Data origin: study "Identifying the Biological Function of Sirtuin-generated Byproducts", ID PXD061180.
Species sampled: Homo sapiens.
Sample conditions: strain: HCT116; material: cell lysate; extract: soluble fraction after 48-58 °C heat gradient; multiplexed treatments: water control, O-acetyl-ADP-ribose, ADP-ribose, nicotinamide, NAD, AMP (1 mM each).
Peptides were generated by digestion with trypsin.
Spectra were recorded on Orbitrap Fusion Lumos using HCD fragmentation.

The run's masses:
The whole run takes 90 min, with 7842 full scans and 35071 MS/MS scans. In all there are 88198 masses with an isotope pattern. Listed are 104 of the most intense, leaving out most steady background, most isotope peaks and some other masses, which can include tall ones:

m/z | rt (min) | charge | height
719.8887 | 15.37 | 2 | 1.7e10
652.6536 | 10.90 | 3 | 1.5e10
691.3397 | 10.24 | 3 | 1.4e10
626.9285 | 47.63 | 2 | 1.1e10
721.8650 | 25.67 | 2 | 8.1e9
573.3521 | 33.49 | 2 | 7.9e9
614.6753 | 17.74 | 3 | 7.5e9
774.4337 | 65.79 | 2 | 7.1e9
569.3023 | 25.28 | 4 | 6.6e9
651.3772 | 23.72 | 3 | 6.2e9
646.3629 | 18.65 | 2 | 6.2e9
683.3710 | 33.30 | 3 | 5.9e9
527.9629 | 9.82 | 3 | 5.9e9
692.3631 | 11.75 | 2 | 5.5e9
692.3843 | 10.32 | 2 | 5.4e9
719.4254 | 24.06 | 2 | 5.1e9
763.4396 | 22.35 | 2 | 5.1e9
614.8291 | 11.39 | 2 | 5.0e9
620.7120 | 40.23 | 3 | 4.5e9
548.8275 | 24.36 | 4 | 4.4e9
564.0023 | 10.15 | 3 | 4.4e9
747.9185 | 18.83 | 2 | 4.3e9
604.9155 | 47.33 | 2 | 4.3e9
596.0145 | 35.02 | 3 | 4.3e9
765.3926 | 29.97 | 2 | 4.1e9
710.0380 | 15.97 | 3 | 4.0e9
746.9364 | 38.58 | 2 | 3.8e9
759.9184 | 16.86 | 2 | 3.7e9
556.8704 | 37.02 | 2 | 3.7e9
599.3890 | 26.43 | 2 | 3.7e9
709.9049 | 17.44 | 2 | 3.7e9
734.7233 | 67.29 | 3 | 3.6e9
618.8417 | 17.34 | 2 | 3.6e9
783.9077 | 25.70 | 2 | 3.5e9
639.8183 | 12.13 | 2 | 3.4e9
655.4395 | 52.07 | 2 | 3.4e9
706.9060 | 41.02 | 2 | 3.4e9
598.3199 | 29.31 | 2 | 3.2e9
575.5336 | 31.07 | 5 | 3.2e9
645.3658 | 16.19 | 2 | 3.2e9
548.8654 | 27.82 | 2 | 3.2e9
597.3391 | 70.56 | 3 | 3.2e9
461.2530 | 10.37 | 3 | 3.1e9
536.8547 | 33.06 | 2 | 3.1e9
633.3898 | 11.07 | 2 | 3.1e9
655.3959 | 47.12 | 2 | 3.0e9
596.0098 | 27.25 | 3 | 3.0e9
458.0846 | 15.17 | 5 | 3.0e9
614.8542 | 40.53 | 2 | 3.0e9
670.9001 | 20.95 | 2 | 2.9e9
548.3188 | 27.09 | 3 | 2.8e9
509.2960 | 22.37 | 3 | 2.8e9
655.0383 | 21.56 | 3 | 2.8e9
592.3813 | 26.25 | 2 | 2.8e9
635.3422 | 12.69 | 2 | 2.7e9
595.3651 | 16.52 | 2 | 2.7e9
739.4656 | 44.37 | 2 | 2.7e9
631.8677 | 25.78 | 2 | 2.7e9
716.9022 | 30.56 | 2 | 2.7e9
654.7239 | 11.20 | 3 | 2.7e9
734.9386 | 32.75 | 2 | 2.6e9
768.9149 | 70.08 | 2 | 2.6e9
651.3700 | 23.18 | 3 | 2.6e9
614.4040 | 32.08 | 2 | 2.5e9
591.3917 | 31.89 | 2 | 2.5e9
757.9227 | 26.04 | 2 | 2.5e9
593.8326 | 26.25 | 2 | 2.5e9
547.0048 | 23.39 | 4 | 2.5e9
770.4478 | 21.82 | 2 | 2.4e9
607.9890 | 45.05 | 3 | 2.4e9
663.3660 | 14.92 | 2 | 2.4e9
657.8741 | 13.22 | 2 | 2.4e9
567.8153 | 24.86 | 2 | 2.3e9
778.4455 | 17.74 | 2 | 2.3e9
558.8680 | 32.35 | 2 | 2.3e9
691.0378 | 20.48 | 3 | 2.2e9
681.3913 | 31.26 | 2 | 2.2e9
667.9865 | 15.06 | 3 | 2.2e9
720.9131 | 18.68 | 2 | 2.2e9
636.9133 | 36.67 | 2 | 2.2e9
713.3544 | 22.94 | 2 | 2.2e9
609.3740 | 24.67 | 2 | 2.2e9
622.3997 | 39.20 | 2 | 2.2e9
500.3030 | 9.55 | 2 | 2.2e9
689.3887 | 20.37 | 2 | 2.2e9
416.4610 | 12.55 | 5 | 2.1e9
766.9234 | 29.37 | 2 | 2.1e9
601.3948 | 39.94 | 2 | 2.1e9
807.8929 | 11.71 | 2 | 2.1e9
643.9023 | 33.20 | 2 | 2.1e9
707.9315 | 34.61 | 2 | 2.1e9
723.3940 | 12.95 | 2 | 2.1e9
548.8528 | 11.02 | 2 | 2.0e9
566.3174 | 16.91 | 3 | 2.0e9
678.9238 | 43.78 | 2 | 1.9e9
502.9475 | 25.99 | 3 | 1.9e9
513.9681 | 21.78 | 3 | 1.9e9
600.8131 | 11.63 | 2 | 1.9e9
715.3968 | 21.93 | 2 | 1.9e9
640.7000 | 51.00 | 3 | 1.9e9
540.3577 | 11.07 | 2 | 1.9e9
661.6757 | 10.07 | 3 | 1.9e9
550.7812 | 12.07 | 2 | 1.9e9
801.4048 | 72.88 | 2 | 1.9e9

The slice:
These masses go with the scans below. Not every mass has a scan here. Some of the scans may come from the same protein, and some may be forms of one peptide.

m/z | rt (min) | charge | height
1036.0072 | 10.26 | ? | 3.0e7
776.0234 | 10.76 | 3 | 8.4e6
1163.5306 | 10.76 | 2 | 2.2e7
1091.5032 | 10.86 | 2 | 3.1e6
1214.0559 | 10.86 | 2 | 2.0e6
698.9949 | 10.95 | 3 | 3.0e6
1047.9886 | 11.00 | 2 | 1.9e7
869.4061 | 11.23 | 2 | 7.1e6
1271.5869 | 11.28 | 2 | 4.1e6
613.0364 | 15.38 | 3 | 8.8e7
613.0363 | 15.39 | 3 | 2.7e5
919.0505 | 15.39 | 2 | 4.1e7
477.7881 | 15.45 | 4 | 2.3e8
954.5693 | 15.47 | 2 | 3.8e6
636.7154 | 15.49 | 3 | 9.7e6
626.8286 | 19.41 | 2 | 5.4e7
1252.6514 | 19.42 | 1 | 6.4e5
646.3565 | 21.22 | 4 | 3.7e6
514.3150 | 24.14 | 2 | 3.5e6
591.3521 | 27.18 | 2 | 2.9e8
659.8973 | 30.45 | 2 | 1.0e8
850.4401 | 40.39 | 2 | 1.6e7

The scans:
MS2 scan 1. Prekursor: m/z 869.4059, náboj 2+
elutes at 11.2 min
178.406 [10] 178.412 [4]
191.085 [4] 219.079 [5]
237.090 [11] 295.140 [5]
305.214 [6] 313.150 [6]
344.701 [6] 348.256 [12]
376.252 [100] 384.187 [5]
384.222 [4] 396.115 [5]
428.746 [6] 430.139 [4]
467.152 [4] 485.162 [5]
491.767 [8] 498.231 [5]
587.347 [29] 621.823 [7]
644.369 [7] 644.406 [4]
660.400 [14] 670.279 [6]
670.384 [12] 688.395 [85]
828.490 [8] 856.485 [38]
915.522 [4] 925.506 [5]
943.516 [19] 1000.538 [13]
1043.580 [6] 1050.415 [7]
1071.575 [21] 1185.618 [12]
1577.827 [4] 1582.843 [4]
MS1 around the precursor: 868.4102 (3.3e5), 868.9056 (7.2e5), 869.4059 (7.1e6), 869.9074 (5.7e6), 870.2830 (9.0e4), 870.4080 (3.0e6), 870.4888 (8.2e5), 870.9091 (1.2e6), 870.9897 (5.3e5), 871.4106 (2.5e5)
Top candidate: (+304.21)-APNTPASGANGDGSMS (prob. 0.99)
Fragment matches: [(219.079, "y2-H2O"), (237.090, "y2"), (295.140, "internal PNT-H2O"), (305.214, "intact tag"), (313.150, "internal PNT"), (348.256, "a1"), (376.252, "b1"), (384.187, "internal NTPA"), (498.231, "internal PASGAN"), (587.347, "b3"), (660.400, "a4"), (670.384, "b4-H2O"), (688.395, "b4"), (828.490, "a6"), (856.485, "b6"), (915.522, "a7"), (925.506, "b7-H2O"), (943.516, "b7"), (1000.538, "b8"), (1043.580, "a9"), (1050.415, "y12"), (1071.575, "b9"), (1185.618, "b10")]

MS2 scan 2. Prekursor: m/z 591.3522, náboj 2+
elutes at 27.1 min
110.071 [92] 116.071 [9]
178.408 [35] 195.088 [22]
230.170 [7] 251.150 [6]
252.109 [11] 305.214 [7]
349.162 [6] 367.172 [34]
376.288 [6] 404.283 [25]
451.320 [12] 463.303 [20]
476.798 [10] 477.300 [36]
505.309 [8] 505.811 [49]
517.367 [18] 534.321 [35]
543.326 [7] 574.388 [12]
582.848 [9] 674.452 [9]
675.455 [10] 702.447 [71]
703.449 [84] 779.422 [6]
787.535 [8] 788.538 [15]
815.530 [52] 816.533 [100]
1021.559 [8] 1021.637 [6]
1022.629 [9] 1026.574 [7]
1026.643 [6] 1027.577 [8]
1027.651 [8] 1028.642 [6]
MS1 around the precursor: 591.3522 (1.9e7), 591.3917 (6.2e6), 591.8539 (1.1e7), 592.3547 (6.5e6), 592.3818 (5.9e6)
Top candidate: (+304.21)-VLGQLHGGP (prob. 0.99)
Fragment matches: [(110.071, "imm. H"), (116.071, "y1"), (252.109, "internal HGG"), (305.214, "intact tag"), (349.162, "y4-H2O"), (367.172, "y4"), (376.288, "a1"), (404.283, "b1"), (476.798, "b6^2+"), (505.309, "b7^2+"), (517.367, "b2"), (574.388, "b3"), (674.452, "a4"), (702.447, "b4"), (787.535, "a5"), (815.530, "b5")]

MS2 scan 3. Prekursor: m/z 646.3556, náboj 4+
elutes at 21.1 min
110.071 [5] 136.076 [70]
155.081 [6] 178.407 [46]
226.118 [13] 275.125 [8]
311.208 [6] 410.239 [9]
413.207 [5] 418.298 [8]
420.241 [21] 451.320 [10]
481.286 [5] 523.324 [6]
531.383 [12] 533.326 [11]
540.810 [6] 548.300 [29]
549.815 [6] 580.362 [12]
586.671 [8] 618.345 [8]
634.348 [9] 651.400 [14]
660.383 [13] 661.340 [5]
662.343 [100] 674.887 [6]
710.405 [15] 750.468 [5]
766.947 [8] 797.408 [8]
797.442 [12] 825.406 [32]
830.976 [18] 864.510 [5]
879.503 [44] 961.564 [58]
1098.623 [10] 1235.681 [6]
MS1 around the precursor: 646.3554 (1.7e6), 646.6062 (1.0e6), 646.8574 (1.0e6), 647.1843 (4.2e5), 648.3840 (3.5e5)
Top candidate: (+304.21)-DQNYPGAIAIHHPNVAEK(+304.21) (prob. 0.99)
Fragment matches: [(110.071, "imm. H"), (136.076, "imm. Y"), (155.081, "internal PG"), (226.118, "internal PGA"), (275.125, "internal HH"), (410.239, "internal PGAIA"), (420.241, "b1"), (451.320, "y1"), (481.286, "y6^2+"), (523.324, "internal PGAIAI"), (540.810, "y7-H2O^2+"), (548.300, "b2"), (549.815, "y7^2+"), (580.362, "y2"), (586.671, "y14^3+"), (618.345, "y8^2+"), (634.348, "a3"), (651.400, "y3"), (662.343, "b3"), (674.887, "y9^2+"), (710.405, "y10^2+"), (750.468, "y4"), (766.947, "y11^2+"), (797.408, "a4"), (825.406, "b4"), (830.976, "y13^2+"), (864.510, "y5"), (879.503, "y14^2+"), (961.564, "y6"), (1098.623, "y7"), (1235.681, "y8")]

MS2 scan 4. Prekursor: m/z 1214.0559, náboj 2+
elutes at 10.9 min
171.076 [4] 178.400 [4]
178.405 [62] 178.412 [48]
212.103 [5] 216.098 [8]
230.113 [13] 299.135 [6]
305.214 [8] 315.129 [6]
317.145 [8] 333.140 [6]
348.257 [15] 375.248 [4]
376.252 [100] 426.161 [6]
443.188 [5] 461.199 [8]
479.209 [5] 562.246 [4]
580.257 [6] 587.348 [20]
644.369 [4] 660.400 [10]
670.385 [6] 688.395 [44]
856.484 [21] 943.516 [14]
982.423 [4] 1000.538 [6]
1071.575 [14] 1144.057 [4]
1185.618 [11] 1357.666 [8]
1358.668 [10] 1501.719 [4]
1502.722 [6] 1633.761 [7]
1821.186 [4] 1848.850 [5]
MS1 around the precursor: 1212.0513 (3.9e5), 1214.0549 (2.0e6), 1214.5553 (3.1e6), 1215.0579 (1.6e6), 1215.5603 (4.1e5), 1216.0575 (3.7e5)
Relative to scan 1, this peptide measures about 689.30 Da heavier. The peaks in common include that scan's b1, b3, b4, b6, b7, b8, b9 and b10.
Top candidate: (+304.21)-APNTPASGANGDGSMSQTQSGST (prob. 0.99)
Fragment matches: [(212.103, "internal PN"), (216.098, "internal NT"), (230.113, "internal QT"), (299.135, "internal SQT-H2O"), (305.214, "intact tag"), (317.145, "internal SQT"), (333.140, "y4-H2O"), (348.257, "a1"), (376.252, "b1"), (461.199, "y5-H2O"), (479.209, "y5"), (562.246, "y6-H2O"), (580.257, "y6"), (587.348, "b3"), (660.400, "a4"), (670.385, "b4-H2O"), (688.395, "b4"), (856.484, "b6"), (943.516, "b7"), (1000.538, "b8"), (1071.575, "b9"), (1185.618, "b10"), (1357.666, "b12"), (1358.668, "b12 isotope"), (1501.719, "b14"), (1502.722, "b14 isotope")]

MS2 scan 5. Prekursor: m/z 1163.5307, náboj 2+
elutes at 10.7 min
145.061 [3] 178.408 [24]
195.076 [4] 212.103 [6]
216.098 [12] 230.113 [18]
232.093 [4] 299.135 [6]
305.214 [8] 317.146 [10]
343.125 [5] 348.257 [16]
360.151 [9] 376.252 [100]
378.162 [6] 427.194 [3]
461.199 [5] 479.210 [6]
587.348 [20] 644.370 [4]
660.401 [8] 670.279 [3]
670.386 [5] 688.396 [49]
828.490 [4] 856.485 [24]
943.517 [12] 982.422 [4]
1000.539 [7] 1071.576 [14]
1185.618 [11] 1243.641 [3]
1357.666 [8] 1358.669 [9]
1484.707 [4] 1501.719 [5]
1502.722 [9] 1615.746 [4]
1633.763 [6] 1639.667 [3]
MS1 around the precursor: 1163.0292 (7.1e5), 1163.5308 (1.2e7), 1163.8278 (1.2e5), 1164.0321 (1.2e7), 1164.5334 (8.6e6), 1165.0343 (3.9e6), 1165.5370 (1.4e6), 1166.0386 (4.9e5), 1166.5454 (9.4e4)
Relative to scan 4, the neutral mass is about 101.05 Da lighter. Shared peaks include scan 4's b4, b6, b7, b8, b9, b10, b12 and b14. Shifted by that mass: that scan's y5 to 378.162 (y4 here), y6 to 479.210 (y5 here).
Top candidate: (+304.21)-APNTPASGANGDGSMSQTQSGS (prob. 0.99)
Fragment matches: [(145.061, "y2-H2O"), (212.103, "internal PN"), (216.098, "internal NT"), (230.113, "internal QT"), (232.093, "y3-H2O"), (299.135, "internal SQT-H2O"), (305.214, "intact tag"), (317.146, "internal SQT"), (348.257, "a1"), (360.151, "y4-H2O"), (376.252, "b1"), (378.162, "y4"), (461.199, "y5-H2O"), (479.210, "y5"), (587.348, "b3"), (660.401, "a4"), (670.386, "b4-H2O"), (688.396, "b4"), (828.490, "a6"), (856.485, "b6"), (943.517, "b7"), (1000.539, "b8"), (1071.576, "b9"), (1185.618, "b10"), (1357.666, "b12"), (1358.669, "b12 isotope"), (1484.707, "b14-NH3"), (1501.719, "b14"), (1502.722, "b14 isotope"), (1615.746, "b15-NH3")]

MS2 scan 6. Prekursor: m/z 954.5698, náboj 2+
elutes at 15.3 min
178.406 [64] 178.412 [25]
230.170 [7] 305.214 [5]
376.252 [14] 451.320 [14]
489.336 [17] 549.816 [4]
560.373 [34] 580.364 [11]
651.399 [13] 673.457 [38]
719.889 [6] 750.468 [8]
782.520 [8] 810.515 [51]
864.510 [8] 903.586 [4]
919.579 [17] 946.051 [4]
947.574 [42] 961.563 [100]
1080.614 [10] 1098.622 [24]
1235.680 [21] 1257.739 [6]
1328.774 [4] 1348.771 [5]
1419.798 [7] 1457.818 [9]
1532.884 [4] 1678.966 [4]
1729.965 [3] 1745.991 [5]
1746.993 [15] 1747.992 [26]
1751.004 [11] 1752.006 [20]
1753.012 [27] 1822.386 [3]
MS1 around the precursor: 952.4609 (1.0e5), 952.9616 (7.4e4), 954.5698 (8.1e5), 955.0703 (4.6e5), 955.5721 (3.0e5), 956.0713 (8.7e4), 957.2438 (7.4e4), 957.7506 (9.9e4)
Against scan 3, the neutral mass is about 674.27 Da lighter. Shared peaks include that scan's y2, y3, y4, y5, y6, y7, y7^2+ and y8.
Top candidate: (+304.21)-AIAIHHPNVAEK(+304.21) (prob. 0.99)
Fragment matches: [(305.214, "intact tag"), (376.252, "b1"), (451.320, "y1"), (489.336, "b2"), (549.816, "y7^2+"), (560.373, "b3"), (580.364, "y2"), (651.399, "y3"), (673.457, "b4"), (750.468, "y4"), (782.520, "a5"), (810.515, "b5"), (864.510, "y5"), (919.579, "a6"), (946.051, "precursor-NH3^2+"), (947.574, "b6"), (961.563, "y6"), (1080.614, "y7-H2O"), (1098.622, "y7"), (1235.680, "y8"), (1257.739, "b9"), (1328.774, "b10"), (1348.771, "y9"), (1419.798, "y10"), (1457.818, "b11"), (1532.884, "y11")]

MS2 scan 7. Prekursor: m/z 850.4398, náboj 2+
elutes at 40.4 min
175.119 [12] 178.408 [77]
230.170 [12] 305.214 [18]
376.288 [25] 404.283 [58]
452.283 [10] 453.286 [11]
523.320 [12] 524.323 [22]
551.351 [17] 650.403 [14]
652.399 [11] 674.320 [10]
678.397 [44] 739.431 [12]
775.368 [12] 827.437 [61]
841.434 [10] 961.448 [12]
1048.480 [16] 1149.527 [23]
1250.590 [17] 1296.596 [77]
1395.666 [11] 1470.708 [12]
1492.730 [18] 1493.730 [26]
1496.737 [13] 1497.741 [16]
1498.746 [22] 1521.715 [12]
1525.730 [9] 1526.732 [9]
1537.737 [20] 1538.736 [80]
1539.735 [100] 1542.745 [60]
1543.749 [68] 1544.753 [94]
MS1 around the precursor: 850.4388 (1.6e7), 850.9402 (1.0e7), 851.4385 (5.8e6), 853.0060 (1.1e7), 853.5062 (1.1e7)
Top candidate: (+304.21)-VFTSWTGGGAAAS(+27.99)R (prob. 0.80)
Fragment matches: [(175.119, "y1"), (305.214, "intact tag"), (376.288, "a1"), (404.283, "b1"), (551.351, "b2"), (652.399, "b3"), (674.320, "y8"), (739.431, "b4"), (775.368, "y9"), (841.434, "precursor-H2O^2+"), (961.448, "y10"), (1048.480, "y11"), (1149.527, "y12"), (1296.596, "y13")]

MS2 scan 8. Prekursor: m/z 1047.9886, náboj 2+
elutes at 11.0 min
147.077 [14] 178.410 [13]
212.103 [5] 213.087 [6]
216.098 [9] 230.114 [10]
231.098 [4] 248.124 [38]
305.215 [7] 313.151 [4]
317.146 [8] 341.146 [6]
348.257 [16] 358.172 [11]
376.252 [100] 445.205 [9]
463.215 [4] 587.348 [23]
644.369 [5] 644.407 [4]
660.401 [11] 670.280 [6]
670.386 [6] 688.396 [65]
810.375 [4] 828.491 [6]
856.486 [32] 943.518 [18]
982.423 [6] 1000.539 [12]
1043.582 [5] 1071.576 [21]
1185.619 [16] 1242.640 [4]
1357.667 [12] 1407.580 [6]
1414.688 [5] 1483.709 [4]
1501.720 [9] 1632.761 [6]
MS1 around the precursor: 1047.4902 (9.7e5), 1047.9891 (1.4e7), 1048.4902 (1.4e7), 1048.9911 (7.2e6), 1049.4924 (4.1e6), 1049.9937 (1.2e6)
Relative to scan 5, this peptide measures about 231.08 Da lighter. The peaks in common include that scan's b4, b6, b7, b8, b9, b10, b12 and b14. Shifted by that mass: scan 5's y4 to 147.077 (y1 here), y5 to 248.124 (y2 here).
Top candidate: (+304.21)-APNTPASGANGDGSMSQTQ (prob. 0.99)
Fragment matches: [(147.077, "y1"), (212.103, "internal PN"), (216.098, "internal NT"), (230.114, "y2-H2O"), (231.098, "y2-NH3"), (248.124, "y2"), (305.215, "intact tag"), (313.151, "internal PNT"), (317.146, "internal SQT"), (348.257, "a1"), (358.172, "y3-H2O"), (376.252, "b1"), (445.205, "y4-H2O"), (463.215, "y4"), (587.348, "b3"), (660.401, "a4"), (670.386, "b4-H2O"), (688.396, "b4"), (828.491, "a6"), (856.486, "b6"), (943.518, "b7"), (1000.539, "b8"), (1043.582, "a9"), (1071.576, "b9"), (1185.619, "b10"), (1242.640, "b11"), (1357.667, "b12"), (1407.580, "y15"), (1414.688, "b13"), (1483.709, "b14-H2O"), (1501.720, "b14"), (1632.761, "b15")]

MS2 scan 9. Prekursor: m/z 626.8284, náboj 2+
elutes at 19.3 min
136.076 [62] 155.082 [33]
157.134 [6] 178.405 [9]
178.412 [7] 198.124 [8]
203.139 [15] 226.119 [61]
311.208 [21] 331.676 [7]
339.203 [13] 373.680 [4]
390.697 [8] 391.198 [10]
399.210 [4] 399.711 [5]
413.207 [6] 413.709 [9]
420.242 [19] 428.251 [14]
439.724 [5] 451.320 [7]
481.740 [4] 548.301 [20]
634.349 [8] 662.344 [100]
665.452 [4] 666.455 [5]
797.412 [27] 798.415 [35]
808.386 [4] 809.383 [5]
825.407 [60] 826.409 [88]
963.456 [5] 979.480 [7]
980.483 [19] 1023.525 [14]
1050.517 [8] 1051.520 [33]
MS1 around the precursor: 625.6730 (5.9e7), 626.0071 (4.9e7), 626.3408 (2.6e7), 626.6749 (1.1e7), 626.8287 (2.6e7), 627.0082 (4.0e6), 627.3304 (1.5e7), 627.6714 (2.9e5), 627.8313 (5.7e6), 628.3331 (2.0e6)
Relative to scan 3, this peptide measures about 1329.75 Da lighter. Recurring here: scan 3's b1, b2, b3 and b4.
Top candidate: (+304.21)-DQNYPGAIA (prob. 0.99)
Fragment matches: [(136.076, "imm. Y"), (155.082, "internal PG"), (203.139, "y2"), (226.119, "internal PGA"), (339.203, "internal PGAI"), (420.242, "b1"), (428.251, "y5"), (548.301, "b2"), (634.349, "a3"), (662.344, "b3"), (797.412, "a4"), (808.386, "b4-NH3"), (825.407, "b4"), (979.480, "b6"), (1050.517, "b7")]

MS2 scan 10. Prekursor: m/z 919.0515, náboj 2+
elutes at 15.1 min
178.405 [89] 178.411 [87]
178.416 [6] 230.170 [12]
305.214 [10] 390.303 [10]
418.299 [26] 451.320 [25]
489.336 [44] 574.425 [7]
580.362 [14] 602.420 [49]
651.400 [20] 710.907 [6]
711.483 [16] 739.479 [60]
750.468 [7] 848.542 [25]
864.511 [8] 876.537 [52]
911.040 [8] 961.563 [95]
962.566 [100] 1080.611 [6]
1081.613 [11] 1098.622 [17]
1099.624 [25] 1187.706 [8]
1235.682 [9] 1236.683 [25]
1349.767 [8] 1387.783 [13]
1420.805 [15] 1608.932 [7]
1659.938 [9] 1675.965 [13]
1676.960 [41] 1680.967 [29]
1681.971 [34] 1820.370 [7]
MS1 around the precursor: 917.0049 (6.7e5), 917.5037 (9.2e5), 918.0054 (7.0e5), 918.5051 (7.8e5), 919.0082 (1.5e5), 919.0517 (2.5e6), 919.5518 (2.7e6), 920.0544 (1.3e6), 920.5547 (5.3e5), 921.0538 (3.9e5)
Relative to scan 6, the neutral mass is about 71.04 Da lighter. Shared peaks include that scan's y1, y2, y3, y4, y5, y6, y7 and y8. Moved by the same mass: that scan's b2 to 418.299 (b1 here), b3 to 489.336 (b2 here), b4 to 602.420 (b3 here), b5 to 739.479 (b4 here), b6 to 876.537 (b5 here).
Top candidate: (+304.21)-IAIHHPNVAEK(+304.21) (prob. 0.99)
Fragment matches: [(305.214, "intact tag"), (390.303, "a1"), (418.299, "b1"), (451.320, "y1"), (489.336, "b2"), (574.425, "a3"), (580.362, "y2"), (602.420, "b3"), (651.400, "y3"), (711.483, "a4"), (739.479, "b4"), (750.468, "y4"), (848.542, "a5"), (864.511, "y5"), (876.537, "b5"), (961.563, "y6"), (962.566, "y6 isotope"), (1080.611, "y7-H2O"), (1098.622, "y7"), (1235.682, "y8")]

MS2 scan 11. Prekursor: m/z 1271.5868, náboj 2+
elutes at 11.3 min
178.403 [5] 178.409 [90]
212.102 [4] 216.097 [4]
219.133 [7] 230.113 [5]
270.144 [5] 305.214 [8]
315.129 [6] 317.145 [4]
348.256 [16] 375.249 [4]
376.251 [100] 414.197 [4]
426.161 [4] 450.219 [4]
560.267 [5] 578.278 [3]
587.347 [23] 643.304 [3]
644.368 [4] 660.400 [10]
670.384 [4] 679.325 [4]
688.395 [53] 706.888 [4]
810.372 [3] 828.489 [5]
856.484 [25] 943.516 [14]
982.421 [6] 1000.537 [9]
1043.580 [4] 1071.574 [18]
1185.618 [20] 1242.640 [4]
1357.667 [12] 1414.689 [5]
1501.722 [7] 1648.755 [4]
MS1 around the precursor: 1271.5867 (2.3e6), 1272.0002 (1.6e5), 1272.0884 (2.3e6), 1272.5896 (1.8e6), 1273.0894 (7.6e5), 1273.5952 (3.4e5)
Relative to scan 4, this peptide measures about 115.06 Da heavier. The peaks in common include scan 4's b4, b6, b7, b8, b9, b10, b12 and b14.
Top candidate: (+304.21)-APNTPASGANGDGSM(+15.99)SQTQSGSTV (prob. 0.99)
Fragment matches: [(212.102, "internal PN"), (216.097, "internal NT"), (219.133, "y2"), (230.113, "internal QT"), (270.144, "internal TPA"), (305.214, "intact tag"), (317.145, "internal SQT"), (348.256, "a1"), (376.251, "b1"), (450.219, "y5"), (560.267, "y6-H2O"), (578.278, "y6"), (587.347, "b3"), (660.400, "a4"), (670.384, "b4-H2O"), (679.325, "y7"), (688.395, "b4"), (828.489, "a6"), (856.484, "b6"), (943.516, "b7"), (1000.537, "b8"), (1043.580, "a9"), (1071.574, "b9"), (1185.618, "b10"), (1242.640, "b11"), (1357.667, "b12"), (1414.689, "b13"), (1501.722, "b14"), (1648.755, "b15")]

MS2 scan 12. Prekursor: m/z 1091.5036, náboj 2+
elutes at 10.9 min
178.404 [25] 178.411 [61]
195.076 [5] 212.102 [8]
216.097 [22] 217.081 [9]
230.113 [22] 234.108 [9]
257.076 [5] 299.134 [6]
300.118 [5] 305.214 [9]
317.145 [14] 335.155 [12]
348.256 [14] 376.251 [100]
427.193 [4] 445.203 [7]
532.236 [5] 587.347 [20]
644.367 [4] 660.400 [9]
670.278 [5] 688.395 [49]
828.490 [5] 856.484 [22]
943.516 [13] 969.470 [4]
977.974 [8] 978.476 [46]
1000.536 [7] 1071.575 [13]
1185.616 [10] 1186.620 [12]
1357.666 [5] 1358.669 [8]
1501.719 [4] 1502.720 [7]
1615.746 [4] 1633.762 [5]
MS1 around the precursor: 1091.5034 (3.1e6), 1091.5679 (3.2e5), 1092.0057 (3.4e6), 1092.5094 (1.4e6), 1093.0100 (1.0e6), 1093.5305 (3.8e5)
Relative to scan 8, the neutral mass is about 87.03 Da heavier. Recurring here: that scan's b4, b6, b7, b8, b9, b10, b12 and b14. Moved by the same mass: scan 8's y1 to 234.108 (y2 here), y2 to 335.155 (y3 here).
Top candidate: (+304.21)-APNTPASGANGDGSMSQTQS (prob. 0.99)
Fragment matches: [(212.102, "internal PN"), (216.097, "y2-H2O"), (217.081, "y2-NH3"), (230.113, "internal QT"), (234.108, "y2"), (305.214, "intact tag"), (317.145, "y3-H2O"), (335.155, "y3"), (348.256, "a1"), (376.251, "b1"), (445.203, "y4-H2O"), (532.236, "y5-H2O"), (587.347, "b3"), (660.400, "a4"), (688.395, "b4"), (828.490, "a6"), (856.484, "b6"), (943.516, "b7"), (1000.536, "b8"), (1071.575, "b9"), (1185.616, "b10"), (1186.620, "b10 isotope"), (1357.666, "b12"), (1358.669, "b12 isotope"), (1501.719, "b14"), (1502.720, "b14 isotope"), (1615.746, "b15-NH3")]

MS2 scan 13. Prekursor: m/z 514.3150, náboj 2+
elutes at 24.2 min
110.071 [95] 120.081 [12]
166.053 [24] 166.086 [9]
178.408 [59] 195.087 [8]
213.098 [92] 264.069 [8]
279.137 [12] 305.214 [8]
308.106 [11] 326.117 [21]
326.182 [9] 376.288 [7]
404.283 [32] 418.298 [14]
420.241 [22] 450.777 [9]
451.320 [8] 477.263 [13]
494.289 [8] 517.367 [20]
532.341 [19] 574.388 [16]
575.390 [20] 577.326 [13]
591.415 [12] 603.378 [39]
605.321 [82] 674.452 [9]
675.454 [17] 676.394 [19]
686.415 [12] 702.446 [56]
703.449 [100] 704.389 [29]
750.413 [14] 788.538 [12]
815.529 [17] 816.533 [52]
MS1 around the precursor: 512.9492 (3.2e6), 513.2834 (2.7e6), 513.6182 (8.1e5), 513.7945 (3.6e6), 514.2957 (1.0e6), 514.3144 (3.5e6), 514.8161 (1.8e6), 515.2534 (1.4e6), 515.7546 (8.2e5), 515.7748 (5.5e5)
Against scan 2, the neutral mass is about 154.07 Da lighter. Shared peaks include that scan's b1, b2, b3, b4 and b5. Shifted by that mass: that scan's y4 to 213.098 (y2 here).
Top candidate: (+304.21)-VLGQLHG (prob. 0.95)
Fragment matches: [(110.071, "imm. H"), (195.087, "y2-H2O"), (213.098, "y2"), (305.214, "intact tag"), (326.182, "y3"), (376.288, "a1"), (404.283, "b1"), (517.367, "b2"), (574.388, "b3"), (674.452, "a4"), (702.446, "b4"), (815.529, "b5")]

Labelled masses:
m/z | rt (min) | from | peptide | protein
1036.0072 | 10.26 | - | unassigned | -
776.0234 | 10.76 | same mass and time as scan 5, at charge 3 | (+304.21)-APNTPASGANGDGSMSQTQSGS | Protease 1 (P15636) of Achromobacter lyticus, a contaminant
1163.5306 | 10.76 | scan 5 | (+304.21)-APNTPASGANGDGSMSQTQSGS | Protease 1 (P15636) of Achromobacter lyticus, a contaminant
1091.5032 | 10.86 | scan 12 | (+304.21)-APNTPASGANGDGSMSQTQS | Protease 1 (P15636) of Achromobacter lyticus, a contaminant
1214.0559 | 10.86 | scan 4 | (+304.21)-APNTPASGANGDGSMSQTQSGST | Protease 1 (P15636) of Achromobacter lyticus, a contaminant
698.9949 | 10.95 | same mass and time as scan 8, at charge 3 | (+304.21)-APNTPASGANGDGSMSQTQ | Protease 1 (P15636) of Achromobacter lyticus, a contaminant
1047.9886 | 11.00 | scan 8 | (+304.21)-APNTPASGANGDGSMSQTQ | Protease 1 (P15636) of Achromobacter lyticus, a contaminant
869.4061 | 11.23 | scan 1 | (+304.21)-APNTPASGANGDGSMS | Protease 1 (P15636) of Achromobacter lyticus, a contaminant
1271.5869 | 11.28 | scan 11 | (+304.21)-APNTPASGANGDGSM(+15.99)SQTQSGSTV | Protease 1 (P15636) of Achromobacter lyticus, a contaminant
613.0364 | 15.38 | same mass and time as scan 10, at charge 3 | (+304.21)-IAIHHPNVAEK(+304.21) | Protease 1 (P15636) of Achromobacter lyticus, a contaminant
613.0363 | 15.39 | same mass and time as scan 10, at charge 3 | (+304.21)-IAIHHPNVAEK(+304.21) | Protease 1 (P15636) of Achromobacter lyticus, a contaminant
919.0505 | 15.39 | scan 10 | (+304.21)-IAIHHPNVAEK(+304.21) | Protease 1 (P15636) of Achromobacter lyticus, a contaminant
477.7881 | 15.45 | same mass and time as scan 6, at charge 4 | (+304.21)-AIAIHHPNVAEK(+304.21) | Protease 1 (P15636) of Achromobacter lyticus, a contaminant
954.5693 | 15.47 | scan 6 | (+304.21)-AIAIHHPNVAEK(+304.21) | Protease 1 (P15636) of Achromobacter lyticus, a contaminant
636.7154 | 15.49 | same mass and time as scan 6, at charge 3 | (+304.21)-AIAIHHPNVAEK(+304.21) | Protease 1 (P15636) of Achromobacter lyticus, a contaminant
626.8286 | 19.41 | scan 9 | (+304.21)-DQNYPGAIA | Protease 1 (P15636) of Achromobacter lyticus, a contaminant
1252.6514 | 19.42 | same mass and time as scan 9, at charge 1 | (+304.21)-DQNYPGAIA | Protease 1 (P15636) of Achromobacter lyticus, a contaminant
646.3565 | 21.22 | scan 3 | (+304.21)-DQNYPGAIAIHHPNVAEK(+304.21) | Protease 1 (P15636) of Achromobacter lyticus, a contaminant
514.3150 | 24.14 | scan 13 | (+304.21)-VLGQLHG | Protease 1 (P15636) of Achromobacter lyticus, a contaminant
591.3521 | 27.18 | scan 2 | (+304.21)-VLGQLHGGP | Protease 1 (P15636) of Achromobacter lyticus, a contaminant
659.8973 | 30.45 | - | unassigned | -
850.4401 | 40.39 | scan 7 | (+304.21)-VFTSWTGGGAAAS(+27.99)R (uncertain) | Protease 1 (P15636) of Achromobacter lyticus, a contaminant, if the peptide is right

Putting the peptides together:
- Scans 1, 2, 3, 4, 5, 6, 8, 9, 10, 11, 12 and 13: 12 peptides of Protease 1 (P15636, Achromobacter lyticus), a common contaminant. These scans cover residues 287-310, 343-360 and 410-418 of its 653 residues. Scan 7 may belong here too.